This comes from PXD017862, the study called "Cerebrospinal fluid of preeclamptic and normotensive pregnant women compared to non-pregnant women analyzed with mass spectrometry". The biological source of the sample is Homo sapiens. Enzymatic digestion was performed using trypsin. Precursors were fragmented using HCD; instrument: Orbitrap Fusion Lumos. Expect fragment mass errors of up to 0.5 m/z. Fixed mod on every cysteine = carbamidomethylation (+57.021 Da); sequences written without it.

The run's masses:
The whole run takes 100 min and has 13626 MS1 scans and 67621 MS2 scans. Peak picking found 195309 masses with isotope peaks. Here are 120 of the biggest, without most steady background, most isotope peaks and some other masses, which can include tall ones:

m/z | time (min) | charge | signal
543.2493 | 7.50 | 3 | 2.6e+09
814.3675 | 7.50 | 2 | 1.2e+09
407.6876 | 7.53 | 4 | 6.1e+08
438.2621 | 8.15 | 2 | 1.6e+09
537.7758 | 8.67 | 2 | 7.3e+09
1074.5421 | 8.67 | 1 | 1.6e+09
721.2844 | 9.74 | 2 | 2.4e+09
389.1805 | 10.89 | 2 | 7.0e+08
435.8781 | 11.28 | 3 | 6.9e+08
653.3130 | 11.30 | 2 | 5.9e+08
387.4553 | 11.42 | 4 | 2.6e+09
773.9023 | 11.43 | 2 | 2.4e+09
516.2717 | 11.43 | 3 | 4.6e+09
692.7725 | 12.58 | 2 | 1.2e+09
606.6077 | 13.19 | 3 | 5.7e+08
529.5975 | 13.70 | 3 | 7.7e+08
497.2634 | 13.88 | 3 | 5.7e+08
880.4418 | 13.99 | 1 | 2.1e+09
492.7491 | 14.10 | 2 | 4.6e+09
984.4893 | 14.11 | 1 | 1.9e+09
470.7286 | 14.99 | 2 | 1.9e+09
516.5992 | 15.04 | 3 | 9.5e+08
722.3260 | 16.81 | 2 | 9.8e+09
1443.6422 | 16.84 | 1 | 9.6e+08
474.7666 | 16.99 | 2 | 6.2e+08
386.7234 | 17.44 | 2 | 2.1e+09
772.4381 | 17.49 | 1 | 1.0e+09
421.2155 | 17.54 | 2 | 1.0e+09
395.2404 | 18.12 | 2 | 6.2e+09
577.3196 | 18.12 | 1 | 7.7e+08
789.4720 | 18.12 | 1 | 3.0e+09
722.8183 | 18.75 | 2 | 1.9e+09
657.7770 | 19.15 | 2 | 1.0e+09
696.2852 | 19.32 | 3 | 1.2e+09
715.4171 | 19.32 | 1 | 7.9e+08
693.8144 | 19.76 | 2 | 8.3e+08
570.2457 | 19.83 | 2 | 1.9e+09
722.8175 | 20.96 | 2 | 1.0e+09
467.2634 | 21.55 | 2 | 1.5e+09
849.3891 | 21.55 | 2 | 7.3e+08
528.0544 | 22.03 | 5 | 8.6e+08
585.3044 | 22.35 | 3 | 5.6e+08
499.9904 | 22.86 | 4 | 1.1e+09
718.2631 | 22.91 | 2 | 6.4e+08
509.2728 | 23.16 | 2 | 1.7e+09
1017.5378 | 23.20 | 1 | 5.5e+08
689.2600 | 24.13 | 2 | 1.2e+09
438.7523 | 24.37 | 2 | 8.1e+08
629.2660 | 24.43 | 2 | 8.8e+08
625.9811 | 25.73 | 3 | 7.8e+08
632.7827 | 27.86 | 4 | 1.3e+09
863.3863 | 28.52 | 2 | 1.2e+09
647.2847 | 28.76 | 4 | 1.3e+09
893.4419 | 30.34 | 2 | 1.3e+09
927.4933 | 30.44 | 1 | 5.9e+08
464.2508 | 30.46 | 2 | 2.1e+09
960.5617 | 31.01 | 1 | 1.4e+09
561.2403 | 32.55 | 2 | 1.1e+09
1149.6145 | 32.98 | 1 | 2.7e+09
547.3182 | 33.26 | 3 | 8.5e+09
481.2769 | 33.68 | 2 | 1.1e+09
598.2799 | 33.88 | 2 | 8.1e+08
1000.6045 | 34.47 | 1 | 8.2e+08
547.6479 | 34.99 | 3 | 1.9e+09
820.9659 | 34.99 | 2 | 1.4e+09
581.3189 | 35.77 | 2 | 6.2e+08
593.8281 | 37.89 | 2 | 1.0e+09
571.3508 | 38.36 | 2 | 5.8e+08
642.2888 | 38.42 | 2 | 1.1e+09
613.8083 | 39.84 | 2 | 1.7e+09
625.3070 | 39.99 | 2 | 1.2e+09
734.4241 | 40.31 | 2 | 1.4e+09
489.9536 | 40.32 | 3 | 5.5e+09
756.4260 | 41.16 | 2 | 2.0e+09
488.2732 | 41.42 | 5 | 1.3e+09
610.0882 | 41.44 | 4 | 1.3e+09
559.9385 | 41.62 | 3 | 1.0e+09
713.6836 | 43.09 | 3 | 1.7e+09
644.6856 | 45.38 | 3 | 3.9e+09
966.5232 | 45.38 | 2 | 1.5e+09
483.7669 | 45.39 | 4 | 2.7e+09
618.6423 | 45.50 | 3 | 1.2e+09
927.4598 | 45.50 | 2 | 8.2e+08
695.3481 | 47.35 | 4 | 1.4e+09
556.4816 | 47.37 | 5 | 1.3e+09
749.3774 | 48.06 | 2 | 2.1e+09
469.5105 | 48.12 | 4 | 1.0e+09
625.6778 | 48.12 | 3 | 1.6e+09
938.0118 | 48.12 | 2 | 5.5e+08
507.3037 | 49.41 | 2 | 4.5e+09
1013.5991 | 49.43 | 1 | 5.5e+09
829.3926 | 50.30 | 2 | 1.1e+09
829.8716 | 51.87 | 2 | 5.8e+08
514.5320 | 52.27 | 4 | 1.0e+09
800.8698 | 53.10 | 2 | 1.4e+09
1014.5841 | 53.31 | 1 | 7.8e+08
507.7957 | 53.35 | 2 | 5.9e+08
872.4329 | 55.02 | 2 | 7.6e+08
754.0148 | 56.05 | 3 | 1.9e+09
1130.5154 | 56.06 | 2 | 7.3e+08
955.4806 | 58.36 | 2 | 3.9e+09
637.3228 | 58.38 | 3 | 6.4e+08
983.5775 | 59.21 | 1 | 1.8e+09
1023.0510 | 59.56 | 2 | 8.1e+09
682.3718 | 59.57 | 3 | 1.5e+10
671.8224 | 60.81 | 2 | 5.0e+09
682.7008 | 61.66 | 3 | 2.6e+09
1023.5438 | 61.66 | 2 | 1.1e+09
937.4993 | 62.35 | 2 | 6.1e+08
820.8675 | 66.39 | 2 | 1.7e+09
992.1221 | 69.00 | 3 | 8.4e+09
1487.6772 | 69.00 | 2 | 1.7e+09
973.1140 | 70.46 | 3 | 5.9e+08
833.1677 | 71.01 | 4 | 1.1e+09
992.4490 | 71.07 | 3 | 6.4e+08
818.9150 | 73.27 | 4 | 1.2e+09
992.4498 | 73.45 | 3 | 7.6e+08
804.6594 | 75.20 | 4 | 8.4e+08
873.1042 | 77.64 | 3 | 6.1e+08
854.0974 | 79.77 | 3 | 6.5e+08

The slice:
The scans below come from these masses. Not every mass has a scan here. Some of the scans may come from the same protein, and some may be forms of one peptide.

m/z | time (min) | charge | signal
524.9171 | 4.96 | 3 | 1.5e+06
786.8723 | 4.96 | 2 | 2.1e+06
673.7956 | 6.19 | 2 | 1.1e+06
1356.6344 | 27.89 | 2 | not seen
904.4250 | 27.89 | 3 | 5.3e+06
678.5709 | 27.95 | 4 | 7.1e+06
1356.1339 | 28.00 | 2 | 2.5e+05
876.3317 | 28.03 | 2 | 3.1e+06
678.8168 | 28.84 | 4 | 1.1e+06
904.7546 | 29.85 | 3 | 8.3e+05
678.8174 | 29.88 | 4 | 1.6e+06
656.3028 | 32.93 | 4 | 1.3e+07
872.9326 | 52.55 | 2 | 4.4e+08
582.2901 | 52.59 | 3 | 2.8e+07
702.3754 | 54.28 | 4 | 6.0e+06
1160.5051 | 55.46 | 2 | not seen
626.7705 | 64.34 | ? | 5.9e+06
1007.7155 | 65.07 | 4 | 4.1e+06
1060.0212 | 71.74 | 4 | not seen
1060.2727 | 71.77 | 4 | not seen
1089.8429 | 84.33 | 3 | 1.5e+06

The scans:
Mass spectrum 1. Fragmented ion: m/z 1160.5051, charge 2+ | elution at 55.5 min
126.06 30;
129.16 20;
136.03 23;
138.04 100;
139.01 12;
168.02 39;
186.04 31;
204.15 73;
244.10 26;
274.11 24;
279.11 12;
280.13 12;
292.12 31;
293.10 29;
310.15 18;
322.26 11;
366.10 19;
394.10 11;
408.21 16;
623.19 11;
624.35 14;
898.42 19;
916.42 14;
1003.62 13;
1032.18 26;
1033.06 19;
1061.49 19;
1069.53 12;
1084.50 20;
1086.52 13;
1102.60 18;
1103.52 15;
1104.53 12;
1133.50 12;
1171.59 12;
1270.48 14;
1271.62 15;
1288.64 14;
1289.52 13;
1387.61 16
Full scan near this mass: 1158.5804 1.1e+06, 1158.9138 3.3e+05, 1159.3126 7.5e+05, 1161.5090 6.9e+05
Putative peptide: SPHWGSTYSVSVVETDYDQY - 90%
Interpreted peaks: 136.03 imm Y; 292.12 y2-H2O; 310.15 y2; 322.26 b3; 408.21 y3-NH3; 624.35 a6; 898.42 b8-H2O; 916.42 b8; 1003.62 b9; 1032.18 y8; 1033.06 y8 13C; 1084.50 b10-H2O; 1102.60 b10; 1103.52 b10 13C; 1171.59 b11-H2O; 1270.48 b12-H2O; 1288.64 b12; 1289.52 b12 13C; 1387.61 b13

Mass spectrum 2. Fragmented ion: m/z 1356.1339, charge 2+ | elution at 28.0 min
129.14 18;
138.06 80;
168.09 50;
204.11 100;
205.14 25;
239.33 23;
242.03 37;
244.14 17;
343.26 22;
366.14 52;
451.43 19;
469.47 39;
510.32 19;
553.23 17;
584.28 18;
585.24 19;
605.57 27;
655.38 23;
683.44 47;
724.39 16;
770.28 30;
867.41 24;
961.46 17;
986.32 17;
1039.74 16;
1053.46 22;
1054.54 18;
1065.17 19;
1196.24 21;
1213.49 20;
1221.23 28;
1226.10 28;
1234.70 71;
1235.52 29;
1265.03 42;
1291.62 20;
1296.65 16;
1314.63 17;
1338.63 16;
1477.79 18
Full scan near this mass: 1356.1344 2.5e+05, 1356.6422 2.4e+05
Putative peptide: IQKVDVYDEGSYTCSVQTQHEPK - 99%
Interpreted peaks: 129.14 y1-H2O; 242.03 b2; 244.14 y2; 451.43 b4-H2O; 469.47 b4; 510.32 y4; 584.28 b5; 655.38 a6; 683.44 b6; 867.41 y7; 961.46 b8; 1053.46 y9; 1054.54 y9 13C; 1213.49 y10; 1234.70 b11 or b21^2; 1296.65 y11-H2O; 1314.63 y11; 1477.79 y12

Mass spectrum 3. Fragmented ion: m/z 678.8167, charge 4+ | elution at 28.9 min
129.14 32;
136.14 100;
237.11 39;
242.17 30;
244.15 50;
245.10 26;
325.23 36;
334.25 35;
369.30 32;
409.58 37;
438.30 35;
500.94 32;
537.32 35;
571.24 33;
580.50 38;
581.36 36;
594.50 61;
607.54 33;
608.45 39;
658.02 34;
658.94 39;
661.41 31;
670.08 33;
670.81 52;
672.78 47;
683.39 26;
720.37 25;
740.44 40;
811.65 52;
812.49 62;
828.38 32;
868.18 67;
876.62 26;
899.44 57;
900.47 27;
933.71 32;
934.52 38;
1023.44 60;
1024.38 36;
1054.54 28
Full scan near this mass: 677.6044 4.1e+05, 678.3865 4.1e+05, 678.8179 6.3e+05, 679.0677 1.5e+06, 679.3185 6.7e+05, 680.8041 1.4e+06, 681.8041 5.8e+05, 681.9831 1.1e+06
Compared with scan 2, the neutral mass is about 0.98 Da heavier. Recurring here: scan 2's b2, b6 and y2.
Putative peptide: IQKVDVYDEGSYTCSVQTQ[+0.9840]HEPK - 80%; IQKVDVYDEGSYTCSVQ[+0.9840]TQHEPK - 10%
Same sequence; the site is what is uncertain.
Interpreted peaks, assuming the first: 129.14 y1-H2O; 136.14 imm Y; 242.17 b2; 244.15 y2; 683.39 b6; 740.44 y6; 868.18 y7; 876.62 y15^2; 933.71 y16^2; 1054.54 y9

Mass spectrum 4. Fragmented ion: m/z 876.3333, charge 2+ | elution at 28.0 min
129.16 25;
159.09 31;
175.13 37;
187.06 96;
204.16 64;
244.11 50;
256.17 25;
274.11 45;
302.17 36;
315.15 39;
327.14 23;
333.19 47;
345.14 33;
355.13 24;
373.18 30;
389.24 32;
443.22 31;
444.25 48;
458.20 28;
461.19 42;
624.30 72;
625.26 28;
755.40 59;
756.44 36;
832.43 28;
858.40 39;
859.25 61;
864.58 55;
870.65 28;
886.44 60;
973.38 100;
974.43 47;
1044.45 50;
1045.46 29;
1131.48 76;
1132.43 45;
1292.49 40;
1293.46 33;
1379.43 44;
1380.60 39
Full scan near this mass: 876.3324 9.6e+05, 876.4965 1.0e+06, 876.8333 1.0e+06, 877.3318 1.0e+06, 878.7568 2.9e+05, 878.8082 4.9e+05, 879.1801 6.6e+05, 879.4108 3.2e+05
Putative peptide: no confident match

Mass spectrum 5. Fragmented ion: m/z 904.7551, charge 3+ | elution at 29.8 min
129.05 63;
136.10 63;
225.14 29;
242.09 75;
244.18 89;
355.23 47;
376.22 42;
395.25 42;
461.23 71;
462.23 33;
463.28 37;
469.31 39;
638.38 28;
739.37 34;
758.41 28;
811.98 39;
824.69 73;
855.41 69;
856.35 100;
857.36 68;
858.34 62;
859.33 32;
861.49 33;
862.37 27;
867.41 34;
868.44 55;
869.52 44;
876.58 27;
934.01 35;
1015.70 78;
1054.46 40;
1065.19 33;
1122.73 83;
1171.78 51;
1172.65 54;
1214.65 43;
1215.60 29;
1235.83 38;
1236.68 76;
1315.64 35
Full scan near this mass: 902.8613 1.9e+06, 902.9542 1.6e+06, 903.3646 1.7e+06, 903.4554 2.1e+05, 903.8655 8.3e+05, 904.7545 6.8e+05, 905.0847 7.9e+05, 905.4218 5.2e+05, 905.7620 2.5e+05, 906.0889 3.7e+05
Relative to scan 2, this peptide measures about 0.99 Da heavier. Shared peaks include scan 2's b2, b4 and y2.
Putative peptide: IQKVDVYDEGSYTCSVQ[+0.9840]TQHEPK - 95%
Interpreted peaks: 129.05 y1-H2O; 136.10 imm Y; 225.14 b2-NH3; 242.09 b2; 244.18 y2; 469.31 b4; 638.38 y5; 739.37 y6; 811.98 y14^2; 824.69 y21^3; 856.35 b22^3; 867.41 y22^3 or y15-H2O^2; 868.44 y7; 876.58 y15^2; 934.01 y16^2; 1015.70 y17^2; 1054.46 y9; 1065.19 y18^2; 1122.73 y19^2; 1171.78 y20^2; 1214.65 y10; 1215.60 y10 13C; 1315.64 y11

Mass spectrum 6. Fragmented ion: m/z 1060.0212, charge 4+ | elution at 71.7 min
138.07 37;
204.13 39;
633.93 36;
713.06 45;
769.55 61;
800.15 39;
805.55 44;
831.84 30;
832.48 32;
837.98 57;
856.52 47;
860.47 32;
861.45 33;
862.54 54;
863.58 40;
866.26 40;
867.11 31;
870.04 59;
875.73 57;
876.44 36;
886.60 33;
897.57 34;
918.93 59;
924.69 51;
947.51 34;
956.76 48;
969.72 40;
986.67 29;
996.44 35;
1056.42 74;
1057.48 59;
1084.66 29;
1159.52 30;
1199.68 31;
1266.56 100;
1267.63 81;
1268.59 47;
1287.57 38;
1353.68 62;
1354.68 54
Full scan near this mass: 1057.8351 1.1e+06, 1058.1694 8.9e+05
Putative peptide: ANSRFATTFYQHLADSKNDNDNIFLSPLSISTAFAMTK - 90%
Interpreted peaks: 633.93 y12^2; 713.06 b12^2; 769.55 y7 or b13^2; 837.98 b22^3; 856.52 y8; 862.54 b15^2; 875.73 b23^3; 924.69 b24^3; 996.44 b9; 1056.42 y10; 1057.48 y10 13C; 1159.52 b10; 1266.56 y12; 1267.63 y12 13C; 1287.57 b11; 1353.68 y13; 1354.68 y13 13C

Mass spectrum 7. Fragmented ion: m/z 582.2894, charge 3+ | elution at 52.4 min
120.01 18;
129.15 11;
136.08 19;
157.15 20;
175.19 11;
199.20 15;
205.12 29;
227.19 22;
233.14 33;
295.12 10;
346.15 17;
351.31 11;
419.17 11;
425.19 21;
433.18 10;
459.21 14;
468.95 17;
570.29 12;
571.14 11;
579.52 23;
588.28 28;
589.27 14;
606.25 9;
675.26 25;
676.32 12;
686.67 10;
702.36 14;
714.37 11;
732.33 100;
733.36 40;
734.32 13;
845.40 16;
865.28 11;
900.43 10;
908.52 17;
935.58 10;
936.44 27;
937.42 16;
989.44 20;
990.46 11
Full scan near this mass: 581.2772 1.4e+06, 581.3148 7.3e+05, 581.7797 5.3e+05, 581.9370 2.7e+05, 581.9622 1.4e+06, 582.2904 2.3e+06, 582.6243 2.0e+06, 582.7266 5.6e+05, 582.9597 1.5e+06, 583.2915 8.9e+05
Putative peptide: TMLLQ[+0.9840]PAGSLGSYSYR - 90%
Interpreted peaks: 136.08 imm Y; 157.15 y1-H2O; 175.19 y1; 205.12 a2; 233.14 b2; 346.15 b3; 425.19 y3; 459.21 b4; 579.52 b12^2 or y11^2; 588.28 y4 or b5; 675.26 y5; 676.32 y5 13C; 714.37 y6-H2O; 732.33 y6; 733.36 y6 13C; 845.40 y7; 900.43 b9; 989.44 y9; 990.46 y9 13C

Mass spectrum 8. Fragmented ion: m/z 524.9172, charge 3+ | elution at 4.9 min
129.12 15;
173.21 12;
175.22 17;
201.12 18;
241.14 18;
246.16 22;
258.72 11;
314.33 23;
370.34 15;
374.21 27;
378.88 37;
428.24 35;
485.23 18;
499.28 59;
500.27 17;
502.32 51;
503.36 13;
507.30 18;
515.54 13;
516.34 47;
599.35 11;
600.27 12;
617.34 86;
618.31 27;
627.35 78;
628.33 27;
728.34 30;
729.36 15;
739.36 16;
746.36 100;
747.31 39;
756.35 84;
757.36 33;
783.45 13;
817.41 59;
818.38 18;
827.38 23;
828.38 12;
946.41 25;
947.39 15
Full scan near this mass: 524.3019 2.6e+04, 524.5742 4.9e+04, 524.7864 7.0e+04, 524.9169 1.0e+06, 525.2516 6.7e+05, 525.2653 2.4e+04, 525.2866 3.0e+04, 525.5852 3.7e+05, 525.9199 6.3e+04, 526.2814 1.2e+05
Putative peptide: ARAEAQEAEDQQAR - 99%
Interpreted peaks: 175.22 y1; 246.16 y2; 314.33 b6^2; 374.21 y3; 378.88 b7^2; 428.24 b4; 485.23 y4-NH3; 499.28 b5; 500.27 b5 13C; 502.32 y4; 503.36 y4 13C; 599.35 y5-H2O or a6; 600.27 b11^2 or y5-NH3; 617.34 y5; 618.31 y5 13C; 627.35 b6; 628.33 b6 13C; 728.34 y6-H2O or a7; 739.36 b7-NH3; 746.36 y6; 747.31 y6 13C; 756.35 b7; 757.36 b7 13C; 817.41 y7; 818.38 y7 13C; 827.38 b8; 828.38 b8 13C; 946.41 y8; 947.39 y8 13C

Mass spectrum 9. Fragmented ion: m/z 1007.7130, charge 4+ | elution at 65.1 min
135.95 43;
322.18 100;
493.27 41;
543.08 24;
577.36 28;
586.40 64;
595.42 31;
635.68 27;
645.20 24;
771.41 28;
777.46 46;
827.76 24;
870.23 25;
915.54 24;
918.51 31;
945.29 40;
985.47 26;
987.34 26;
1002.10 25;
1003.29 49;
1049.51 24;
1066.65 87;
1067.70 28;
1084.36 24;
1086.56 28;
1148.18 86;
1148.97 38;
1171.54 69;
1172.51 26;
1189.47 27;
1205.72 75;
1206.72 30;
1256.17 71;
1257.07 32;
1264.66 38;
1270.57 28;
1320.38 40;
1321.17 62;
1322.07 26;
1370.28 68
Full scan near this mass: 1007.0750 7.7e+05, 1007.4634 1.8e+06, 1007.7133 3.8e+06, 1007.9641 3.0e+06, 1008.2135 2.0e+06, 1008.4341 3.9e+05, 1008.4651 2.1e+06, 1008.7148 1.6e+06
Putative peptide: SPHWGSTYSVSVVETDYDQYALLYSQ[+0.9840]GSKGPGEDFR isolated at M+1 - 70%; SPHWGSTYSVSVVETDYDQ[+0.9840]YALLYSQGSKGPGEDFR isolated at M+1 - 20%
Interpreted peaks, assuming the first: 135.95 imm Y; 322.18 y2 or b3; 595.42 b11^2; 645.20 b12^2; 771.41 y14^2; 777.46 y7; 945.29 y17^2; 985.47 b9-H2O; 1049.51 y10; 1066.65 y19^2; 1084.36 b29^3 or b10-H2O; 1086.56 y29-H2O^3 or y29-NH3^3; 1148.18 y20^2; 1171.54 b11-H2O; 1172.51 b11-H2O 13C; 1189.47 b11; 1205.72 y21^2; 1256.17 y22^2; 1270.57 b12-H2O; 1320.38 y23^2; 1370.28 y24^2

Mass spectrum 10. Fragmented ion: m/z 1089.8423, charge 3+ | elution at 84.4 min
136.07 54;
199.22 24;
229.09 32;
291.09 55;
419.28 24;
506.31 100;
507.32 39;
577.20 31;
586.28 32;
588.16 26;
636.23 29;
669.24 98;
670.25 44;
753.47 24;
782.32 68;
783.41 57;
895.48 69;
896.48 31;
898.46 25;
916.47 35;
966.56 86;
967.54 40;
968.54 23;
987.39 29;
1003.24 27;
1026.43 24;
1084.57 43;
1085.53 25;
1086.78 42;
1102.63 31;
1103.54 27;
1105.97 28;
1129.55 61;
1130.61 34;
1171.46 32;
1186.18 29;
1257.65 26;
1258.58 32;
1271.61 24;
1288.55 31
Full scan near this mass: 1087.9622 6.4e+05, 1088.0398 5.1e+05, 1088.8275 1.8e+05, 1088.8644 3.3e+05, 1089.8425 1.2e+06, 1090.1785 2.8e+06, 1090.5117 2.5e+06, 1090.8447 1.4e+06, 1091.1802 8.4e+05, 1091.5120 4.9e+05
Relative to scan 1, this peptide measures about 947.51 Da heavier. Shared peaks include scan 1's b8, b9, b10 and b12. Shifted by that mass: that scan's y2 to 1257.65 (y11 here).
Putative peptide: SPHWGSTYSVSVVETDYDQYALLYSQGSK - 99%
Interpreted peaks: 136.07 imm Y; 291.09 y3; 419.28 y4; 506.31 y5; 507.32 y5 13C; 669.24 y6; 670.25 y6 13C; 753.47 b7; 782.32 y7; 895.48 y8; 896.48 y8 13C; 898.46 b8-H2O; 916.47 b8; 966.56 y9; 967.54 y9 13C; 1003.24 b9; 1102.63 b10; 1103.54 b10 13C; 1129.55 y10; 1130.61 y10 13C; 1171.46 b11-H2O; 1257.65 y11; 1258.58 y22^2; 1288.55 b12

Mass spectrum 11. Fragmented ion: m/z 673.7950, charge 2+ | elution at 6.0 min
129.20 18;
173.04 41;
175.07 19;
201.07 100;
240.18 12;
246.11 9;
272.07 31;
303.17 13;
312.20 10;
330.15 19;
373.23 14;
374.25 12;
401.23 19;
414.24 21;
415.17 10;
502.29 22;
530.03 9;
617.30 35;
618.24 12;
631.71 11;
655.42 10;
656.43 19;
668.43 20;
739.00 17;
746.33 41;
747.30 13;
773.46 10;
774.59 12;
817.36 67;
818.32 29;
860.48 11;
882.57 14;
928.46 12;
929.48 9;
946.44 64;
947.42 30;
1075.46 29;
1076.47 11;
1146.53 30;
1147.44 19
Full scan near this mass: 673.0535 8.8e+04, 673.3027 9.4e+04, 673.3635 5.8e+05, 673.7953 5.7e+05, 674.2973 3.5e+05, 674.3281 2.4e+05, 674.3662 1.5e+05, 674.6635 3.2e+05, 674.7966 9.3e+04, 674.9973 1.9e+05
Relative to scan 8, this peptide measures about 226.15 Da lighter. The peaks in common include scan 8's y1, y2, y3, y4, y5, y6, y7 and y8. Moved by the same mass: that scan's b6 to 401.23 (b4 here).
Putative peptide: AEAQ[+0.9840]EAEDQQAR - 99%
Interpreted peaks: 173.04 a2; 175.07 y1; 201.07 b2; 246.11 y2; 272.07 b3; 373.23 a4; 374.25 y3; 401.23 b4; 502.29 y4; 617.30 y5; 618.24 y5 13C; 746.33 y6; 747.30 y6 13C; 817.36 y7; 818.32 y7 13C; 928.46 y8-H2O; 929.48 y8-H2O 13C; 946.44 y8; 947.42 y8 13C; 1075.46 y9; 1076.47 y9 13C; 1146.53 y10; 1147.44 y10 13C

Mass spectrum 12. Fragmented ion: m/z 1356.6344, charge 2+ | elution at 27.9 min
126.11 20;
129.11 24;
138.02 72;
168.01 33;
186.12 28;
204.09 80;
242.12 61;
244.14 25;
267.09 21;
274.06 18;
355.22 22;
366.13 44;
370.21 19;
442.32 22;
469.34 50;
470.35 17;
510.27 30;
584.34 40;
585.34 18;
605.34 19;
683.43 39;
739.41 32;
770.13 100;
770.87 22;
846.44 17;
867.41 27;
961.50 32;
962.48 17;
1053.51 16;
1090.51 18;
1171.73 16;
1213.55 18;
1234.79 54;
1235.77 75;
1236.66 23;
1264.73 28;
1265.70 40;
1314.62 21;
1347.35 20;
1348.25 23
Putative peptide: IQKVDVYDEGSYTCSVQTQHEPK isolated at M+1 - 99%
Interpreted peaks: 129.11 y1-H2O; 242.12 b2; 244.14 y2; 355.22 y3-H2O; 370.21 b3; 469.34 b4; 470.35 b4 13C; 510.27 y4; 584.34 b5; 585.34 b5 13C; 683.43 b6; 739.41 y6; 846.44 b7; 867.41 y7; 961.50 b8; 962.48 b8 13C; 1053.51 y9; 1090.51 b9; 1171.73 y20^2; 1213.55 y10; 1234.79 b21^2 or b11; 1235.77 y21^2; 1314.62 y11; 1347.35 precursor-H2O^2

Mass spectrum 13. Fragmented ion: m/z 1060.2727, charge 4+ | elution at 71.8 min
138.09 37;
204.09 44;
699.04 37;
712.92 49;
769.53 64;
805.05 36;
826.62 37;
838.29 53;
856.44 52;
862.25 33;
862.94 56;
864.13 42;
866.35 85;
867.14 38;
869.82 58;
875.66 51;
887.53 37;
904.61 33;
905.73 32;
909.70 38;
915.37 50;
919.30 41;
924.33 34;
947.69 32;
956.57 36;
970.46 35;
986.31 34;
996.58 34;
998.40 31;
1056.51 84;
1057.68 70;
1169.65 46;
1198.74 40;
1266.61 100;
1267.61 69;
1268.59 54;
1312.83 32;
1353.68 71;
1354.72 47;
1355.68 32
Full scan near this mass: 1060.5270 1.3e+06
Putative peptide: ANSRFATTFYQHLADSKNDNDNIFLSPLSISTAFAMTK isolated at M+1 - 85%
Interpreted peaks: 712.92 b12^2; 769.53 y7 or b13^2; 805.05 b14^2; 856.44 y8; 875.66 b23^3; 996.58 b9; 1056.51 y10; 1057.68 y10 13C; 1169.65 y11; 1266.61 y12; 1267.61 y12 13C; 1312.83 b23^2; 1353.68 y13; 1354.72 y13 13C

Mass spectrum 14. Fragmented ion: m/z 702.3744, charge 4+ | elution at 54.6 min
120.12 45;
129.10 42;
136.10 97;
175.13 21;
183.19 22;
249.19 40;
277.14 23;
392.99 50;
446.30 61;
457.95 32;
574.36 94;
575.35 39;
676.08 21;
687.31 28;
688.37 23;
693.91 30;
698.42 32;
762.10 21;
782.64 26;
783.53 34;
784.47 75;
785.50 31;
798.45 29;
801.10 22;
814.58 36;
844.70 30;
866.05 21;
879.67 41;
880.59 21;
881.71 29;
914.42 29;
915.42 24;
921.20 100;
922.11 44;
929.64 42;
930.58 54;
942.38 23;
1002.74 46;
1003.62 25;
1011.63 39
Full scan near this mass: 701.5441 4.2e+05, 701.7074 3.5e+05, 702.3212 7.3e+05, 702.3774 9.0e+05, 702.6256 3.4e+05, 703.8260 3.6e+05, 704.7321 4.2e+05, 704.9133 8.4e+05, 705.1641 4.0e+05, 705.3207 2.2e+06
Putative peptide: YLEVQYKPQVHIQMTYPLQGLTR isolated at M+1 - 70%; YLEVQYKPQ[+0.9840]VHIQMTYPLQGLTR - 10%; YLEVQ[+0.9840]YKPQVHIQMTYPLQGLTR - 5%
Interpreted peaks, assuming the first: 136.10 imm Y; 175.13 y1; 249.19 a2; 277.14 b2; 392.99 y7^2; 446.30 y4; 574.36 y5; 575.35 y5 13C; 687.31 y6; 762.10 y19-H2O^3 or y19-NH3^3; 784.47 y7; 785.50 y7 13C; 879.67 b14^2; 881.71 y22^3; 921.20 b15-H2O^2; 1002.74 b16-H2O^2; 1011.63 b16^2

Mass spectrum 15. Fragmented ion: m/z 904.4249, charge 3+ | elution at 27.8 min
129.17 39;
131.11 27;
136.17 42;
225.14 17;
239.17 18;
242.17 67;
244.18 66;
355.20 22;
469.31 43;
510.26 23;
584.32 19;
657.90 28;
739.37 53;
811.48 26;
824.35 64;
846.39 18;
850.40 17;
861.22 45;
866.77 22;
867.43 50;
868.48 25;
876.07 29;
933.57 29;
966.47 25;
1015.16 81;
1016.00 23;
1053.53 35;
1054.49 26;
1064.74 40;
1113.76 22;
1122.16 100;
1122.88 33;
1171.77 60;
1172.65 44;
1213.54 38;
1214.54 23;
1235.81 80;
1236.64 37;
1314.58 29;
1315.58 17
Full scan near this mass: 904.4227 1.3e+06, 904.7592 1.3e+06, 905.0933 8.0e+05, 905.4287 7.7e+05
The same neutral mass as scan 2, at another charge and at about the same time. Shared peaks include that scan's b4, b5, y2, y4, y7, y9, y10 and y11.
Putative peptide: IQKVDVYDEGSYTCSVQTQHEPK - 99%
Interpreted peaks: 129.17 y1-H2O; 136.17 imm Y; 225.14 b2-NH3; 242.17 b2; 244.18 y2; 355.20 y3-H2O; 469.31 b4; 510.26 y4; 584.32 b5; 657.90 y11^2; 739.37 y6; 811.48 y14^2; 824.35 y21^3; 846.39 b7; 850.40 y7-NH3; 866.77 y22^3 or y15-H2O^2; 867.43 y7; 868.48 y7 13C; 876.07 y15^2; 933.57 y16^2; 966.47 y8; 1015.16 y17^2; 1053.53 y9; 1054.49 y9 13C; 1064.74 y18^2; 1122.16 y19^2; 1171.77 y20^2; 1213.54 y10; 1214.54 y10 13C; 1235.81 y21^2; 1314.58 y11; 1315.58 y11 13C

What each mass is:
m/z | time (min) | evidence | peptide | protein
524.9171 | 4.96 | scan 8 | ARAEAQEAEDQQAR | PCSK1N
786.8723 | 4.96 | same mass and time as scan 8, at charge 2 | ARAEAQEAEDQQAR | PCSK1N
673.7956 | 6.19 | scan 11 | AEAQ[+0.9840]EAEDQQAR | PCSK1N
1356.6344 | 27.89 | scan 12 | IQKVDVYDEGSYTCSVQTQHEPK isolated at M+1 | LSAMP
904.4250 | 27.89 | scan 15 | IQKVDVYDEGSYTCSVQTQHEPK | LSAMP
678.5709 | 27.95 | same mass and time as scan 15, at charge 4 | IQKVDVYDEGSYTCSVQTQHEPK | LSAMP
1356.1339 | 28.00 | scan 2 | IQKVDVYDEGSYTCSVQTQHEPK | LSAMP
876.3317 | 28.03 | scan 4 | unlabelled | -
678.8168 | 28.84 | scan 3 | IQKVDVYDEGSYTCSVQTQ[+0.9840]HEPK (site uncertain) | LSAMP
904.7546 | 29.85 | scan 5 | IQKVDVYDEGSYTCSVQ[+0.9840]TQHEPK | LSAMP
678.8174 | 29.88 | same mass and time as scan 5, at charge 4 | IQKVDVYDEGSYTCSVQ[+0.9840]TQHEPK | LSAMP
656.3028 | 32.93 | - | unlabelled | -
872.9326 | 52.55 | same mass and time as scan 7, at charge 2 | TMLLQ[+0.9840]PAGSLGSYSYR | PTGDS
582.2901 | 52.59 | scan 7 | TMLLQ[+0.9840]PAGSLGSYSYR | PTGDS
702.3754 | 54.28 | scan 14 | YLEVQYKPQVHIQMTYPLQGLTR isolated at M+1 (modification uncertain) | CADM1
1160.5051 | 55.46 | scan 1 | SPHWGSTYSVSVVETDYDQY | PTGDS
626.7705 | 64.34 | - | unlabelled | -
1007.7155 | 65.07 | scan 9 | SPHWGSTYSVSVVETDYDQYALLYSQ[+0.9840]GSKGPGEDFR isolated at M+1 (uncertain) | PTGDS
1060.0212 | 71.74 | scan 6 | ANSRFATTFYQHLADSKNDNDNIFLSPLSISTAFAMTK | SERPINC1
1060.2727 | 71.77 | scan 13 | ANSRFATTFYQHLADSKNDNDNIFLSPLSISTAFAMTK isolated at M+1 | SERPINC1
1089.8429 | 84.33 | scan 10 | SPHWGSTYSVSVVETDYDQYALLYSQGSK | PTGDS

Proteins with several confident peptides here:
- Scans 1, 7, 9 and 10: 4 peptides of Prostaglandin-H2 D-isomerase (PTGDS, P41222). These scans cover residues 93-144 of its 190 residues.
- Scans 8 and 11: 2 peptides of ProSAAS (PCSK1N, Q9UHG2). These scans cover residues 91-104 of its 260 residues.